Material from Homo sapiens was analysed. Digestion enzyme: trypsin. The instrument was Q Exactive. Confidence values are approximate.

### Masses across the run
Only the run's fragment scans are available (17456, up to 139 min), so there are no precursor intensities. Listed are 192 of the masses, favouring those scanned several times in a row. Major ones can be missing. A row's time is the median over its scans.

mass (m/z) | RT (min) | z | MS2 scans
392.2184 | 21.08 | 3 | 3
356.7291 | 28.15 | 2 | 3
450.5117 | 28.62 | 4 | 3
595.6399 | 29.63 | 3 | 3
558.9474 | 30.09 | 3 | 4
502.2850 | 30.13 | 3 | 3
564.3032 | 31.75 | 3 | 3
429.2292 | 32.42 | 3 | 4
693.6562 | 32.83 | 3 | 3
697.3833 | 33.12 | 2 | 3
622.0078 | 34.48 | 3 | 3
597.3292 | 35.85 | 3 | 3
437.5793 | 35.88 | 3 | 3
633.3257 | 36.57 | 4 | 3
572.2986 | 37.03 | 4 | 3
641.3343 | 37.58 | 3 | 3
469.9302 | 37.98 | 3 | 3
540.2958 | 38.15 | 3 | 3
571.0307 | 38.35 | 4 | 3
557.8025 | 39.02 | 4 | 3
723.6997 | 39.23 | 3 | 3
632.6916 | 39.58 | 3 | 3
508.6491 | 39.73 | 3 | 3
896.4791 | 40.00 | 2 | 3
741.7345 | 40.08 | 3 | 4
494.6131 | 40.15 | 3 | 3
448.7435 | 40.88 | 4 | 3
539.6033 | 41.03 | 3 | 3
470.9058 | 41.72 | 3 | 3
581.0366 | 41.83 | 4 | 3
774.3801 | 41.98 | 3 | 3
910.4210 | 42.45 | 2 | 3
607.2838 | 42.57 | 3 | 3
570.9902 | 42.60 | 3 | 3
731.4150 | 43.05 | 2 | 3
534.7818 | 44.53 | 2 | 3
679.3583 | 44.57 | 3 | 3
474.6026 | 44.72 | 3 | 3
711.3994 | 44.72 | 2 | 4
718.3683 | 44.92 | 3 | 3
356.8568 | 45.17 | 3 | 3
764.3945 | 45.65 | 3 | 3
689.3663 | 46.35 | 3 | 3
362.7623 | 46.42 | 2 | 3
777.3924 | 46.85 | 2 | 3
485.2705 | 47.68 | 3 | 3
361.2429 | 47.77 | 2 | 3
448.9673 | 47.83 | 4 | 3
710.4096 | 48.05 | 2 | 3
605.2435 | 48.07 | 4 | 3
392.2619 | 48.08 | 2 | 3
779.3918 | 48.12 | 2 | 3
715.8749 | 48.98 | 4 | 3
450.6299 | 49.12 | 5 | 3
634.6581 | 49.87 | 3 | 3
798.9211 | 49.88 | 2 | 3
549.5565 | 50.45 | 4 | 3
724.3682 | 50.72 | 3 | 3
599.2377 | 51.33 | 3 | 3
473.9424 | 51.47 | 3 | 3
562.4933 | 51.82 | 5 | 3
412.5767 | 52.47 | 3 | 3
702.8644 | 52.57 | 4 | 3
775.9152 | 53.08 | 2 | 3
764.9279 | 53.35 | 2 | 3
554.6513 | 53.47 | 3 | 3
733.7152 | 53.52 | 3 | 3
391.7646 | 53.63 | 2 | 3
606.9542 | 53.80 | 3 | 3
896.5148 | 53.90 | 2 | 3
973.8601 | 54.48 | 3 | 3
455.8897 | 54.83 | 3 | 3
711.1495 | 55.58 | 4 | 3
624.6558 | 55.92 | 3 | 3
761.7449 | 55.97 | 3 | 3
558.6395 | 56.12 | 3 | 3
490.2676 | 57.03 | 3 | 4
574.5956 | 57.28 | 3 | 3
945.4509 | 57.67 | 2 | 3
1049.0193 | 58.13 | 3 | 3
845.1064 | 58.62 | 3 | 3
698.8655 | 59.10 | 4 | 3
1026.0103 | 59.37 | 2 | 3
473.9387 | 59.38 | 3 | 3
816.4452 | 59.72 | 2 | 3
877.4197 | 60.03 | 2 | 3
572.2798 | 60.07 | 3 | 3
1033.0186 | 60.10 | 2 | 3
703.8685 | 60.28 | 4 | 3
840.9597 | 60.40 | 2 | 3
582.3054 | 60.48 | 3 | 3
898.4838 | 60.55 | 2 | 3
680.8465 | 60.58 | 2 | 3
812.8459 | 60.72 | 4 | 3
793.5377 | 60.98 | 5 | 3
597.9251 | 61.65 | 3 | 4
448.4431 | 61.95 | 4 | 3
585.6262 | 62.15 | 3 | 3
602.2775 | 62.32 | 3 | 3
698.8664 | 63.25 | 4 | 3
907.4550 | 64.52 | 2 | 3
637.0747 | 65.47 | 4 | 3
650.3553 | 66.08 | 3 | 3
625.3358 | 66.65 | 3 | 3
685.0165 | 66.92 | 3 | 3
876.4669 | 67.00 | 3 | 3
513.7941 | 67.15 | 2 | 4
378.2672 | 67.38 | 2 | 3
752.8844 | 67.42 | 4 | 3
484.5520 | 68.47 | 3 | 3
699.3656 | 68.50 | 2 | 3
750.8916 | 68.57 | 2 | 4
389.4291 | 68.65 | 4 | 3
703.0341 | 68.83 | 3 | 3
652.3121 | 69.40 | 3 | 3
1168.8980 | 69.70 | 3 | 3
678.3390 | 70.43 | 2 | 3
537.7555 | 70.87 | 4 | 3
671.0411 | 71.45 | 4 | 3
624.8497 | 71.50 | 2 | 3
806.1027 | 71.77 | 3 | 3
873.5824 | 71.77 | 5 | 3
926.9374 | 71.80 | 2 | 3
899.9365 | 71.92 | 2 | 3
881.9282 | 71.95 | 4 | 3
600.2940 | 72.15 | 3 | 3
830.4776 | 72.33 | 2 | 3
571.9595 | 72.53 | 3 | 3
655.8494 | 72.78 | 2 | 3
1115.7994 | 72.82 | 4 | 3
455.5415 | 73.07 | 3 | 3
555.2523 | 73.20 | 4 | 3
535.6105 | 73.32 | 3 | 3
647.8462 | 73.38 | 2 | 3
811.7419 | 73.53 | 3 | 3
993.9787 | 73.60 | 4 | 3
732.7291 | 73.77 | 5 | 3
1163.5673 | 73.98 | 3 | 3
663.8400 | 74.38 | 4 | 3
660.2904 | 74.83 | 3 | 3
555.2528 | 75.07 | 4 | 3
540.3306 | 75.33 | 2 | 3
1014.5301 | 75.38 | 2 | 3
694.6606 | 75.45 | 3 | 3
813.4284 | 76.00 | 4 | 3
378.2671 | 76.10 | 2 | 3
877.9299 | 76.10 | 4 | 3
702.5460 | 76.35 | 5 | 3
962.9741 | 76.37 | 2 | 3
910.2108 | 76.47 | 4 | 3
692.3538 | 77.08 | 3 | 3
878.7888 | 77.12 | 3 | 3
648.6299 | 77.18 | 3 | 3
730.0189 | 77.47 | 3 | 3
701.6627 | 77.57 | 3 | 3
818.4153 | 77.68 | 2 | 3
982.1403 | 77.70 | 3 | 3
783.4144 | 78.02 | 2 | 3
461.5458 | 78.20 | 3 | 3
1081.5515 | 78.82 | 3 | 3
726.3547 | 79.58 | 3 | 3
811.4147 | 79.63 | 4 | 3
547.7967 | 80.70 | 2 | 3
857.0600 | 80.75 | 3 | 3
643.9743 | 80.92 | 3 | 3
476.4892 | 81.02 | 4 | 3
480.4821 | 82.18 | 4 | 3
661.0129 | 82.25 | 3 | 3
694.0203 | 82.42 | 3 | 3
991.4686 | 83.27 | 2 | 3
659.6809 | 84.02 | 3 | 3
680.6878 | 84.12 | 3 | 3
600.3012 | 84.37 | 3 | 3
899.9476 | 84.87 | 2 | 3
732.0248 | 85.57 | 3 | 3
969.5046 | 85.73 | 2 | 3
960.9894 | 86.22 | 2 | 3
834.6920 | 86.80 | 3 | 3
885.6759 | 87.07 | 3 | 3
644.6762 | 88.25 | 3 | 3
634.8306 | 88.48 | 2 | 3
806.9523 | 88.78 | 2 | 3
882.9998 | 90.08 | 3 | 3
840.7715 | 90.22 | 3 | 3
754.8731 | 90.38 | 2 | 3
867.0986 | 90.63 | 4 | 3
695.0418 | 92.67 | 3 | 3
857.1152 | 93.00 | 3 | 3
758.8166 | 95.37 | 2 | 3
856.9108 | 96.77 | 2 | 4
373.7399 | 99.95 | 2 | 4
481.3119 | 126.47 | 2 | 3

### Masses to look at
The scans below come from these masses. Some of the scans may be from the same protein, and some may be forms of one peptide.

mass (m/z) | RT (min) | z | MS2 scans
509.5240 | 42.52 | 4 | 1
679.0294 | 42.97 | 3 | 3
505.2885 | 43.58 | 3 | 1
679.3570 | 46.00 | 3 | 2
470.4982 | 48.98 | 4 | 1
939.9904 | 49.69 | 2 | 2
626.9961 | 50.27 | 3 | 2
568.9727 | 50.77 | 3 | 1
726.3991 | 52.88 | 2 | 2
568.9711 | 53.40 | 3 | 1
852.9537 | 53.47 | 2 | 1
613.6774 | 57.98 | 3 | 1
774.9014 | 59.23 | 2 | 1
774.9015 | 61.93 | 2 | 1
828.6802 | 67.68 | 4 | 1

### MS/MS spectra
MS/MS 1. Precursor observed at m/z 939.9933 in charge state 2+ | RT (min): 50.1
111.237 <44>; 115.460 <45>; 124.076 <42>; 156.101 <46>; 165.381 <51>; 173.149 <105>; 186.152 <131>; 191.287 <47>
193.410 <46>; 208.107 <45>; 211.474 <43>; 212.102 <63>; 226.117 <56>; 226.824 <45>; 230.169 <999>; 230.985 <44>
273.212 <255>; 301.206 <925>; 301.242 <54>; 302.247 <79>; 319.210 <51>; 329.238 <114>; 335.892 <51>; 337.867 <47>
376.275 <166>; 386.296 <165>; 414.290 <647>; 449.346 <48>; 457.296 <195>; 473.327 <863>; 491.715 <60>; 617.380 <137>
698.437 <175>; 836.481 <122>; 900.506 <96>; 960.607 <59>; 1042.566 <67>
Annotation: 212.102 (int. PN), 226.117 (int. PQ), 230.169 (intact tag), 273.212 (a1), 301.206 (b1), 376.275 (y1), 386.296 (a2), 414.290 (b2), 473.327 (y2), 698.437 (y4), 1042.566 (y8-H3PO4)
Possible peptides:
1) [TMT6plex]-ALPNNTSSS[Phospho]PQPK[TMT6plex] [low, 55%]
2) [TMT6plex]-ALPNNT[Phospho]SSSPQPK[TMT6plex] [very low, 15%]
3) [TMT6plex]-ALPNNTS[Phospho]SSPQPK[TMT6plex] [very low, 15%]
4) [TMT6plex]-ALPNNTSS[Phospho]SPQPK[TMT6plex] [very low, 15%]
From: Cellular tumor antigen p53 (TP53, P04637)

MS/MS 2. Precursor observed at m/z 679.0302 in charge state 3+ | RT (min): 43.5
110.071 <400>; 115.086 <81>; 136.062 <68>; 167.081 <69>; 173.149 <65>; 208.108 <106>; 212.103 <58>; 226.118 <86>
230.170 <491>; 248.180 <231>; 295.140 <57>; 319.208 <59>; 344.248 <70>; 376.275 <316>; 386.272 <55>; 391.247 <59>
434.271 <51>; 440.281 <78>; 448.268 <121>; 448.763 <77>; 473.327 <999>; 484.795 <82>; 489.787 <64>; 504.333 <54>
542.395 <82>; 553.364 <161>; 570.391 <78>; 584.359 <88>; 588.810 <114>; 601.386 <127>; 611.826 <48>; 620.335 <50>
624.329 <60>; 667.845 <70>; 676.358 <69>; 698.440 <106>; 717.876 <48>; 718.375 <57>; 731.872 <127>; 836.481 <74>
Annotation: 212.103 (int. PN), 226.118 (int. PQ), 230.170 (intact tag), 376.275 (y1), 386.272 (b1), 391.247 (b5^2), 440.281 (b2-NH3), 448.268 (b6^2), 473.327 (y2), 489.787 (b7-H3PO4^2), 542.395 (a3), 553.364 (b3-NH3), 570.391 (b3), 584.359 (y3-NH3), 601.386 (y3), 620.335 (b10-H3PO4^2), 698.440 (y4)
Possible peptides:
1) [TMT6plex]-RALPNNT[Phospho]SSSPQPK[TMT6plex] [low, 60%]
2) [TMT6plex]-RALPNNTSSS[Phospho]PQPK[TMT6plex] [very low, 20%]
3) [TMT6plex]-RALPNNTSS[Phospho]SPQPK[TMT6plex] [very low, 10%]
4) [TMT6plex]-RALPNNTS[Phospho]SSPQPK[TMT6plex] [very low, 10%]
From: Cellular tumor antigen p53 (TP53, P04637)

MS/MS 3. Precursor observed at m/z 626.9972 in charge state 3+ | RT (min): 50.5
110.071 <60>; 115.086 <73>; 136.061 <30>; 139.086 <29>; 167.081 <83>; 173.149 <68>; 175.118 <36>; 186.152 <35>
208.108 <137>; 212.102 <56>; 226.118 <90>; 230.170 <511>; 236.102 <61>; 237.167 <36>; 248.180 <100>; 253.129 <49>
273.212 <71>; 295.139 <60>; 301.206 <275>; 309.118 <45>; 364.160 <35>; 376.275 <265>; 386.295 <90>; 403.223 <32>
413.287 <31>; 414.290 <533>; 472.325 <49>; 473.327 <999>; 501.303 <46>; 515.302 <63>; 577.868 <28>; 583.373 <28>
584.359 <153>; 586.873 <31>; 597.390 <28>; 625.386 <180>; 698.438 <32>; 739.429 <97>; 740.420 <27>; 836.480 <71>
Annotation: 212.102 (int. PN), 226.118 (int. PQ), 230.170 (intact tag), 237.167 (y2^2), 273.212 (a1), 301.206 (b1), 376.275 (y1), 386.295 (a2), 414.290 (b2), 473.327 (y2), 583.373 (y3-H2O), 584.359 (y3-NH3), 597.390 (a4), 625.386 (b4), 698.438 (y4), 739.429 (b5)
Possible peptides:
1) [TMT6plex]-ALPNNTSSS[Phospho]PQPK[TMT6plex] [low, 50%]
2) [TMT6plex]-ALPNNTSS[Phospho]SPQPK[TMT6plex] [very low, 20%]
3) [TMT6plex]-ALPNNTS[Phospho]SSPQPK[TMT6plex] [very low, 15%]
4) [TMT6plex]-ALPNNT[Phospho]SSSPQPK[TMT6plex] [very low, 10%]
From: Cellular tumor antigen p53 (TP53, P04637)

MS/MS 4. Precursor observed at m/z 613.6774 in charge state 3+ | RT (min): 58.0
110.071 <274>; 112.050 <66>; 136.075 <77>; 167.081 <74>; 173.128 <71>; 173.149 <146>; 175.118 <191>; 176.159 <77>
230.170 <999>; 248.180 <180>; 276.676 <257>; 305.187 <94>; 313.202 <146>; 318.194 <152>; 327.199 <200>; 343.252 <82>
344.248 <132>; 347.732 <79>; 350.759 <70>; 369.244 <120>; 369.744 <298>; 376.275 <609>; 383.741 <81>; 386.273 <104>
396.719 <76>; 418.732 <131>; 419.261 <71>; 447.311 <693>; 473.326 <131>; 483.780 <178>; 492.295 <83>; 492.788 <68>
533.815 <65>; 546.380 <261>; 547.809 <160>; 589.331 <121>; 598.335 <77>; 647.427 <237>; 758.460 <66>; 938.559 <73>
Annotation: 230.170 (intact tag), 276.676 (b3-H3PO4^2), 327.199 (b4-H3PO4^2), 376.275 (y1), 383.741 (b5-H3PO4^2), 386.273 (b1), 419.261 (b6-H3PO4^2), 447.311 (y2), 483.780 (b7-H3PO4^2), 546.380 (y3), 547.809 (b8-H3PO4^2), 598.335 (b9-H3PO4^2), 647.427 (y4), 758.460 (y5-NH3)
Possible peptides:
1) [TMT6plex]-RPS[Phospho]TIAEQTVAK[TMT6plex] [high, 90%]
2) [TMT6plex]-RPST[Phospho]IAEQTVAK[TMT6plex] [very low, 5%]
From: Serine/threonine-protein kinase SIK2 (SIK2, Q9H0K1)

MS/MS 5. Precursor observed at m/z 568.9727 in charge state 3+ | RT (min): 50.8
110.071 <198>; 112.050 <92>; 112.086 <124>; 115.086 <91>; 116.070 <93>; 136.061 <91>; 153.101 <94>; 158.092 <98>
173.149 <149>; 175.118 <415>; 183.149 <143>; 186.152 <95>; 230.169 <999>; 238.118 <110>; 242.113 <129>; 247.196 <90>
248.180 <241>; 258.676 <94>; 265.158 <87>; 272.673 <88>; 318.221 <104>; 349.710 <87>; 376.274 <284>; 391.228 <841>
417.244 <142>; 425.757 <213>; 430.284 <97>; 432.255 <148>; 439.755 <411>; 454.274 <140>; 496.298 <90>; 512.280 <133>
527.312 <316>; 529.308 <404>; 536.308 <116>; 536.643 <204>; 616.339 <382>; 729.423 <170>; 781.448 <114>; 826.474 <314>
Annotation: 112.086 (imm R-NH3), 158.092 (y1-NH3), 175.118 (y1), 230.169 (intact tag), 242.113 (int. SPG), 265.158 (y5^2), 272.673 (b3^2), 349.710 (b5^2), 391.228 (b6-H3PO4^2), 432.255 (y4), 439.755 (b7-H3PO4^2), 496.298 (b8-H3PO4^2), 512.280 (y5-NH3), 527.312 (b3-NH3), 529.308 (y5), 536.308 (precursor-H3PO4^3), 536.643 (precursor-H3PO4^3 isotope), 616.339 (y6), 729.423 (y7), 781.448 (b6-H3PO4), 826.474 (y8)
Possible peptides:
1) [TMT6plex]-RASPGT[Phospho]PLSPGSLR [very high, 99%]
From: Solute carrier organic anion transporter family member 4A1 (SLCO4A1, Q96BD0)

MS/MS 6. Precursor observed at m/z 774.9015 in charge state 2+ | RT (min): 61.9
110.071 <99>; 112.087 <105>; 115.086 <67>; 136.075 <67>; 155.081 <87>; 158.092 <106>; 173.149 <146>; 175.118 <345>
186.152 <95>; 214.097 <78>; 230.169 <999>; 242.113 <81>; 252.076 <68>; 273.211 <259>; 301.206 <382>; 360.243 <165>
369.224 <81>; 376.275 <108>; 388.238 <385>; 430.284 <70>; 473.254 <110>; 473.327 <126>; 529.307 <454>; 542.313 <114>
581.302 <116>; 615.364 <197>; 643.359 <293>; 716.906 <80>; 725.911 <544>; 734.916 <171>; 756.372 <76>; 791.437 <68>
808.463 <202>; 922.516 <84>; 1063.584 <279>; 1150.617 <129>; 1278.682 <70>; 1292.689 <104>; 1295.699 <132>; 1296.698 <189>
Annotation: 112.087 (imm R-NH3), 155.081 (int. PG), 158.092 (y1-NH3), 175.118 (y1), 230.169 (intact tag), 242.113 (int. SPG), 273.211 (a1), 301.206 (b1), 360.243 (a2), 388.238 (b2), 529.307 (y5), 542.313 (b4), 615.364 (a5), 643.359 (b5), 725.911 (precursor-H3PO4^2), 808.463 (y8-H3PO4), 922.516 (b8-H3PO4), 1063.584 (y11-H3PO4), 1150.617 (y12-H3PO4)
Possible peptides:
1) [TMT6plex]-ASPGTPLS[Phospho]PGSLR [very high, 99%]
From: Solute carrier organic anion transporter family member 4A1 (SLCO4A1, Q96BD0)

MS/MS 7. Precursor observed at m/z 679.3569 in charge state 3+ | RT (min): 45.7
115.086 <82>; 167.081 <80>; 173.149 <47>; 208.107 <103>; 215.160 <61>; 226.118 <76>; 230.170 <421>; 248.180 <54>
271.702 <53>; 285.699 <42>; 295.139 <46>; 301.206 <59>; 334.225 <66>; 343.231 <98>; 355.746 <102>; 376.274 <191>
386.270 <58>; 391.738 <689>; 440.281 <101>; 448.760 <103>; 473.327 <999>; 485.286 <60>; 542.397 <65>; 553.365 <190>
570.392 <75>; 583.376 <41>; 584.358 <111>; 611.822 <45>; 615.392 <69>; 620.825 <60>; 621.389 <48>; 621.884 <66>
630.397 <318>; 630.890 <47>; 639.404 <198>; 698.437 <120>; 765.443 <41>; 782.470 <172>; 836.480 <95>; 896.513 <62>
Annotation: 226.118 (int. PQ), 230.170 (intact tag), 285.699 (b3^2), 334.225 (b4^2), 376.274 (y1), 386.270 (b1), 391.738 (b5^2), 440.281 (b2-NH3), 448.760 (b6^2), 473.327 (y2), 542.397 (a3), 553.365 (b3-NH3), 570.392 (b3), 583.376 (y3-H2O), 584.358 (y3-NH3), 620.825 (b10-H3PO4^2), 698.437 (y4), 765.443 (b5-NH3), 782.470 (b5), 896.513 (b6)
Possible peptides:
1) [TMT6plex]-RALPN[Deamidated]NT[Phospho]SSSPQPK[TMT6plex] [moderate, 75%]
From: Cellular tumor antigen p53 (TP53, P04637), if the peptide is right

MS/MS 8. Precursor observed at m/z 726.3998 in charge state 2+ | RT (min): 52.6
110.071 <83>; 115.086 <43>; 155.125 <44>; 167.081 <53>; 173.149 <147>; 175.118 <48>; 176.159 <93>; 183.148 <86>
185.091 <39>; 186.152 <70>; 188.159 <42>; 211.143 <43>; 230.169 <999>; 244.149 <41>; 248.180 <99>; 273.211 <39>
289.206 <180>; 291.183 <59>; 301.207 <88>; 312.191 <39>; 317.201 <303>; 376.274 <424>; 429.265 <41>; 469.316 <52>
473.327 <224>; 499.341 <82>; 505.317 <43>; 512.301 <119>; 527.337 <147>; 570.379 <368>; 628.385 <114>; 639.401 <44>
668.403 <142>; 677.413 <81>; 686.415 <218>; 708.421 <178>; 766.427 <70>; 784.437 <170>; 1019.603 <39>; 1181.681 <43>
Annotation: 183.148 (int. PI-CO), 211.143 (int. PI), 230.169 (intact tag), 289.206 (a1), 312.191 (int. PIT), 317.201 (b1), 376.274 (y1), 473.327 (y2), 499.341 (a3), 527.337 (b3), 570.379 (y3), 628.385 (b4), 639.401 (y4-H3PO4), 677.413 (precursor-H3PO4^2), 784.437 (b6-H3PO4)
Possible peptides:
1) [TMT6plex]-SPITSS[Phospho]PPK[TMT6plex] [high, 95%]
2) [TMT6plex]-SPITS[Phospho]SPPK[TMT6plex] [very low, 5%]
From: Protein lin-52 homolog (LIN52, Q52LA3)

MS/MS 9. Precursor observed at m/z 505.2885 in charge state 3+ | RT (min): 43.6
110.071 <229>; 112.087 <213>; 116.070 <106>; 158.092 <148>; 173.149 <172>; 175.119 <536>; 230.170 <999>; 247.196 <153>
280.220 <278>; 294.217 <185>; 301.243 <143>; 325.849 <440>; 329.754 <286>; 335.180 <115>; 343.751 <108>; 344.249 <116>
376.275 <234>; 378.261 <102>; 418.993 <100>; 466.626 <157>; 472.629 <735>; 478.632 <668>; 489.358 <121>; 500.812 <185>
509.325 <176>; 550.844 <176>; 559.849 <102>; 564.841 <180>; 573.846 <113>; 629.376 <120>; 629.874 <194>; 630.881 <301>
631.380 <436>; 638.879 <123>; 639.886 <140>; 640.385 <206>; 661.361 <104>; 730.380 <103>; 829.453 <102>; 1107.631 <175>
Annotation: 112.087 (imm R-NH3), 158.092 (y1-NH3), 175.119 (y1), 230.170 (intact tag), 294.217 (b1^2), 343.751 (b2^2), 378.261 (b3-H3PO4^2), 472.629 (precursor-H3PO4^3), 500.812 (b6-H3PO4^2), 564.841 (b7-H3PO4^2), 661.361 (y6), 730.380 (y7-H3PO4), 829.453 (y8-H3PO4)
Possible peptides:
1) [TMT6plex]-K[TMT6plex]VS[Phospho]TSGQIR [very high, 98%]
From: Diacylglycerol kinase delta (DGKD, Q16760) (or a close relative)

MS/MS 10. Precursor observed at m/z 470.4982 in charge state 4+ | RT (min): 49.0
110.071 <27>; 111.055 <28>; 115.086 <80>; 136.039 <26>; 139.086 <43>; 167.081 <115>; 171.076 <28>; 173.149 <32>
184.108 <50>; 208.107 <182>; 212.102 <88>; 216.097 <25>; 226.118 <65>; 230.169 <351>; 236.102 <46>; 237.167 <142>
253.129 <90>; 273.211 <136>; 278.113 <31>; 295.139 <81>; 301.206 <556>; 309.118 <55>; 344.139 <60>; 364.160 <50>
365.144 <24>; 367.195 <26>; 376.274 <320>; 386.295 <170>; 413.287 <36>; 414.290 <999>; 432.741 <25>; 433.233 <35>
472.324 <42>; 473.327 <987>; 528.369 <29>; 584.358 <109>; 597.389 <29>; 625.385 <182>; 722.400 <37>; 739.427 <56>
Annotation: 184.108 (int. PN-CO), 212.102 (int. PN), 216.097 (int. NT), 226.118 (int. PQ), 230.169 (intact tag), 237.167 (y2^2), 273.211 (a1), 301.206 (b1), 376.274 (y1), 386.295 (a2), 414.290 (b2), 473.327 (y2), 584.358 (y3-NH3), 597.389 (a4), 625.385 (b4), 722.400 (b5-NH3), 739.427 (b5)
Possible peptides:
1) [TMT6plex]-ALPNNTSSS[Phospho]PQPK[TMT6plex] [low, 60%]
2) [TMT6plex]-ALPNNTS[Phospho]SSPQPK[TMT6plex] [very low, 15%]
3) [TMT6plex]-ALPNNTSS[Phospho]SPQPK[TMT6plex] [very low, 15%]
4) [TMT6plex]-ALPNNT[Phospho]SSSPQPK[TMT6plex] [very low, 10%]
From: Cellular tumor antigen p53 (TP53, P04637)

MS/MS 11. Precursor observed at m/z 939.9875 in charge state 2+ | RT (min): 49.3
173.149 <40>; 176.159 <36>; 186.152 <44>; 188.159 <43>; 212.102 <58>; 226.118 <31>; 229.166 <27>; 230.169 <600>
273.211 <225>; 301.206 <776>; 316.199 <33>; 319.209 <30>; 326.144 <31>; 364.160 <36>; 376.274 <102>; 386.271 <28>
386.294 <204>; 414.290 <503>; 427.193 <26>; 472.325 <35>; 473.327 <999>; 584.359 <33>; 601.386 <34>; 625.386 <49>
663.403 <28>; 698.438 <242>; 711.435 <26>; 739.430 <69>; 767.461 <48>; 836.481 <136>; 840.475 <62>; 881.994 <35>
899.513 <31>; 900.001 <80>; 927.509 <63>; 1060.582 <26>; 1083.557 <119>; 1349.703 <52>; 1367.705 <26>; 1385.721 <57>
Annotation: 212.102 (int. PN), 226.118 (int. PQ), 230.169 (intact tag), 273.211 (a1), 301.206 (b1), 326.144 (int. PNN), 376.274 (y1), 386.294 (a2), 414.290 (b2), 427.193 (int. PNNT), 473.327 (y2), 584.359 (y3-NH3), 601.386 (y3), 625.386 (b4), 698.438 (y4), 711.435 (a5), 739.430 (b5), 767.461 (y5-H3PO4), 840.475 (b6), 899.513 (a7), 927.509 (b7), 1083.557 (b9-H3PO4), 1367.705 (y11-H3PO4)
Possible peptides:
1) [TMT6plex]-ALPNNTSSS[Phospho]PQPK[TMT6plex] [high, 95%]
From: Cellular tumor antigen p53 (TP53, P04637)

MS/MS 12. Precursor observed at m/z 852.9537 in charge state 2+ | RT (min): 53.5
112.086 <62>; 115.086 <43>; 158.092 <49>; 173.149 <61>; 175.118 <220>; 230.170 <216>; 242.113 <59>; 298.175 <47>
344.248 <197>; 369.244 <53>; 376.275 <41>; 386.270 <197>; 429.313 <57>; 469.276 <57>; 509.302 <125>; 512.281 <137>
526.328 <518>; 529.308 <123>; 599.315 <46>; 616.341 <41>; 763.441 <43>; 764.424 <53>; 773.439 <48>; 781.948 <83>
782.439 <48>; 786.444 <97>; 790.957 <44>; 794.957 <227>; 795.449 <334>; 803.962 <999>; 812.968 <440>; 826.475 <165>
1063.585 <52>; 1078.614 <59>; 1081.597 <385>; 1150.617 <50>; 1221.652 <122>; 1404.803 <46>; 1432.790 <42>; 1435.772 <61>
The same neutral mass as scan 5, at another charge, but 3 min later. A modification may sit on another residue here, which would move the fragments between the two sites. Shared peaks include scan 5's y1, y5, y6 and y8.
Annotation: 112.086 (imm R-NH3), 158.092 (y1-NH3), 175.118 (y1), 230.170 (intact tag), 242.113 (int. SPG), 298.175 (int. PLS), 386.270 (b1), 429.313 (a2), 512.281 (y5-NH3), 526.328 (b3-H3PO4), 529.308 (y5), 599.315 (y6-NH3), 616.341 (y6), 803.962 (precursor-H3PO4^2), 826.475 (y8), 1063.585 (y11-H2O), 1078.614 (b9-H3PO4), 1081.597 (y11), 1150.617 (y12-H3PO4), 1221.652 (y13-H3PO4)
Possible peptides:
1) [TMT6plex]-RAS[Phospho]PGTPLSPGSLR [very high, 98%]
From: Solute carrier organic anion transporter family member 4A1 (SLCO4A1, Q96BD0)

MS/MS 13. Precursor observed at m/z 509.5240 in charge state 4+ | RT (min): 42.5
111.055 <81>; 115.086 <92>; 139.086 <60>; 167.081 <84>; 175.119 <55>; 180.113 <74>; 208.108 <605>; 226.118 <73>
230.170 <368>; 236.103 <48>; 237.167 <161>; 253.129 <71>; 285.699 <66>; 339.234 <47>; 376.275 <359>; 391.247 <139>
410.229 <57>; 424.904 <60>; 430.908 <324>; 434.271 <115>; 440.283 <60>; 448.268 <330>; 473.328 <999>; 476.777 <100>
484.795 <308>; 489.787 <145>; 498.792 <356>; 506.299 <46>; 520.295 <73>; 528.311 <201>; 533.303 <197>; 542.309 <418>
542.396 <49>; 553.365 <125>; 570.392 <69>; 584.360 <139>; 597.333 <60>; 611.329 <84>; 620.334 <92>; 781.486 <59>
Annotation: 226.118 (int. PQ), 230.170 (intact tag), 237.167 (y2^2), 285.699 (b3^2), 376.275 (y1), 391.247 (b5^2), 440.283 (b2-NH3), 448.268 (b6^2), 473.328 (y2), 489.787 (b7-H2O^2), 498.792 (b7^2), 533.303 (b8-H2O^2), 542.309 (b8^2), 542.396 (a3), 553.365 (b3-NH3), 570.392 (b3), 584.360 (y3-NH3), 620.334 (b10-H3PO4^2), 781.486 (b5)
Possible peptides:
1) [TMT6plex]-RALPNNTSSS[Phospho]PQPK[TMT6plex] [low, 40%]
2) [TMT6plex]-RALPNNT[Phospho]SSSPQPK[TMT6plex] [very low, 30%]
3) [TMT6plex]-RALPNNTS[Phospho]SSPQPK[TMT6plex] [very low, 20%]
4) [TMT6plex]-RALPNNTSS[Phospho]SPQPK[TMT6plex] [very low, 10%]
From: Cellular tumor antigen p53 (TP53, P04637)

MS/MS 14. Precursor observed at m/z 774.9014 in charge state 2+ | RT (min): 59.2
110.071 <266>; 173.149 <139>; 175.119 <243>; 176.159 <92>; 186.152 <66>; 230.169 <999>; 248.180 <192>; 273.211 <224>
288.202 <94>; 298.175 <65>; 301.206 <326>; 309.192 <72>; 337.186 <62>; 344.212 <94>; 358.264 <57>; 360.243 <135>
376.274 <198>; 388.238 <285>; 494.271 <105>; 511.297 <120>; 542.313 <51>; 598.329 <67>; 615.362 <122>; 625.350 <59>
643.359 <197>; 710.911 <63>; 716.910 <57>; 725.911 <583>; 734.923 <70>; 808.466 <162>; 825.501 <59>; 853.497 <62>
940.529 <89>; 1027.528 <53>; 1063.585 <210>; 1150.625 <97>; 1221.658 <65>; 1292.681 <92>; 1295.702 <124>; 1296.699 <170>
The same precursor as scan 6, but 3 min earlier. A modification may sit on another residue here, which would move the fragments between the two sites. The peaks in common include that scan's b1, b2, b4, b5 and y1.
Annotation: 175.119 (y1), 230.169 (intact tag), 273.211 (a1), 288.202 (y2), 298.175 (int. PLS), 301.206 (b1), 360.243 (a2), 388.238 (b2), 511.297 (y5-H3PO4), 542.313 (b4), 598.329 (y6-H3PO4), 615.362 (a5), 625.350 (b5-H2O), 643.359 (b5), 725.911 (precursor-H3PO4^2), 808.466 (y8-H3PO4), 825.501 (a7), 853.497 (b7), 940.529 (b8), 1063.585 (y11-H3PO4), 1150.625 (y12-H3PO4)
Possible peptides:
1) [TMT6plex]-ASPGTPLSPGS[Phospho]LR [very high, 98%]
From: Solute carrier organic anion transporter family member 4A1 (SLCO4A1, Q96BD0)

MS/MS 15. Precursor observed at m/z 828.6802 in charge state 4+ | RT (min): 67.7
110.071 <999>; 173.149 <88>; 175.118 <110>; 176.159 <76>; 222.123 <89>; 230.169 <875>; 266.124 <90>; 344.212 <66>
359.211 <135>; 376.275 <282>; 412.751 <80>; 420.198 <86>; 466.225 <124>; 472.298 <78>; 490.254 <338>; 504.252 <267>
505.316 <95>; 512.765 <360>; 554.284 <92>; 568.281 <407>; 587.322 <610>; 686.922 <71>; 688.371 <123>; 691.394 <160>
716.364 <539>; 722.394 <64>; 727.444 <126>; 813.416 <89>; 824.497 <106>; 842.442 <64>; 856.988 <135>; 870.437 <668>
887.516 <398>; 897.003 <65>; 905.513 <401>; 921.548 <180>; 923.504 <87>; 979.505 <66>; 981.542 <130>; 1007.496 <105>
Annotation: 110.071 (imm H), 230.169 (intact tag), 266.124 (int. HQ), 359.211 (b1), 376.275 (y1), 420.198 (int. PGHQ), 472.298 (b2), 504.252 (b7^2), 505.316 (y2), 568.281 (b8^2), 587.322 (b3), 686.922 (y7^2), 688.371 (a4), 691.394 (y3), 716.364 (b4), 813.416 (b5), 842.442 (a6), 856.988 (y10^2), 870.437 (b6), 887.516 (y5), 897.003 (y11-NH3^2), 905.513 (y11^2), 979.505 (a7), 1007.496 (b7)
Possible peptides:
1) [TMT6plex]-ELDEPGHQVST[Phospho]PPNEQK[TMT6plex]PVWEK[TMT6plex] [moderate, 75%]
2) [TMT6plex]-ELDEPGHQVS[Phospho]TPPNEQK[TMT6plex]PVWEK[TMT6plex] [very low, 25%]
From: Zinc finger and SCAN domain-containing protein 21 (ZSCAN21, Q9Y5A6)

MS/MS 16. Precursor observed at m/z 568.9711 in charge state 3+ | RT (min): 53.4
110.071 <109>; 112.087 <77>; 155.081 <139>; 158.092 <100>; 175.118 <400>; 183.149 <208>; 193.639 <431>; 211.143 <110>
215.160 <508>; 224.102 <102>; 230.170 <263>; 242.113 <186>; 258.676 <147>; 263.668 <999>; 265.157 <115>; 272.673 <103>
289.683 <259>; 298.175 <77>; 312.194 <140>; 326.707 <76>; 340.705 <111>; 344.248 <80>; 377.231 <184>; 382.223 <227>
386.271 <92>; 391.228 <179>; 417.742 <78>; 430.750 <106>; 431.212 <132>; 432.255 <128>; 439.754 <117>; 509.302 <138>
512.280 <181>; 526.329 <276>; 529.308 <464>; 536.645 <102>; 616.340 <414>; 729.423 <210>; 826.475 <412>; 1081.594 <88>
Same neutral mass as scan 12, in a different charge state and at about the same time. The peaks in common include that scan's b1, y1, y5, y6, y8 and y11.
Annotation: 112.087 (imm R-NH3), 155.081 (int. PG), 158.092 (y1-NH3), 175.118 (y1), 183.149 (int. PL-CO), 193.639 (b1^2), 211.143 (int. PL), 224.102 (int. SPG-H2O), 230.170 (intact tag), 242.113 (int. SPG), 263.668 (b3-H3PO4^2), 265.157 (y5^2), 298.175 (int. PLS), 312.194 (b4-H3PO4^2), 340.705 (b5-H3PO4^2), 386.271 (b1), 391.228 (b6-H3PO4^2), 431.212 (b6-H2O^2), 432.255 (y4), 439.754 (b7-H3PO4^2), 512.280 (y5-NH3), 526.329 (b3-H3PO4), 529.308 (y5), 616.340 (y6), 729.423 (y7), 826.475 (y8), 1081.594 (y11)
Possible peptides:
1) [TMT6plex]-RAS[Phospho]PGTPLSPGSLR [very high, 99%]
From: Solute carrier organic anion transporter family member 4A1 (SLCO4A1, Q96BD0)

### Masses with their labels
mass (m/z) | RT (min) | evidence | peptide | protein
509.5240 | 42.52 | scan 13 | [TMT6plex]-RALPNNTSSS[Phospho]PQPK[TMT6plex] (site uncertain) | TP53
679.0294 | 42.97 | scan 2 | [TMT6plex]-RALPNNT[Phospho]SSSPQPK[TMT6plex] (site uncertain) | TP53
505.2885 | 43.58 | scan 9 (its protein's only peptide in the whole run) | [TMT6plex]-K[TMT6plex]VS[Phospho]TSGQIR | DGKD (or a close relative) (rests on one peptide)
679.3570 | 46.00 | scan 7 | [TMT6plex]-RALPN[Deamidated]NT[Phospho]SSSPQPK[TMT6plex] (uncertain) | TP53, if the peptide is right
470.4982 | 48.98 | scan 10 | [TMT6plex]-ALPNNTSSS[Phospho]PQPK[TMT6plex] (site uncertain) | TP53
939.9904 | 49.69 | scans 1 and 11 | [TMT6plex]-ALPNNTSSS[Phospho]PQPK[TMT6plex] | TP53
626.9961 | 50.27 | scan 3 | [TMT6plex]-ALPNNTSSS[Phospho]PQPK[TMT6plex] (site uncertain) | TP53
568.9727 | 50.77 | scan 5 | [TMT6plex]-RASPGT[Phospho]PLSPGSLR | SLCO4A1
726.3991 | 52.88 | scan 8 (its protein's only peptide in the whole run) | [TMT6plex]-SPITSS[Phospho]PPK[TMT6plex] (site uncertain) | LIN52 (rests on one peptide)
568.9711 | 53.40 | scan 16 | [TMT6plex]-RAS[Phospho]PGTPLSPGSLR | SLCO4A1
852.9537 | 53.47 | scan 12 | [TMT6plex]-RAS[Phospho]PGTPLSPGSLR | SLCO4A1
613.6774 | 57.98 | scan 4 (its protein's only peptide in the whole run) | [TMT6plex]-RPS[Phospho]TIAEQTVAK[TMT6plex] (site uncertain) | SIK2 (rests on one peptide)
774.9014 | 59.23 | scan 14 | [TMT6plex]-ASPGTPLSPGS[Phospho]LR | SLCO4A1
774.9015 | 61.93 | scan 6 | [TMT6plex]-ASPGTPLS[Phospho]PGSLR | SLCO4A1
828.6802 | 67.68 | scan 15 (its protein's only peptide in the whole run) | [TMT6plex]-ELDEPGHQVST[Phospho]PPNEQK[TMT6plex]PVWEK[TMT6plex] (site uncertain) | ZSCAN21 (rests on one peptide)

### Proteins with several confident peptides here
- Scans 1, 2, 3, 10, 11 and 13: 2 peptides of Cellular tumor antigen p53 (TP53, P04637). These scans cover residues 306-319 of its 393 residues. Scan 7 may belong here too.
- Scans 5, 6, 12, 14 and 16: 2 peptides of Solute carrier organic anion transporter family member 4A1 (SLCO4A1, Q96BD0). These scans cover residues 32-45 of its 722 residues.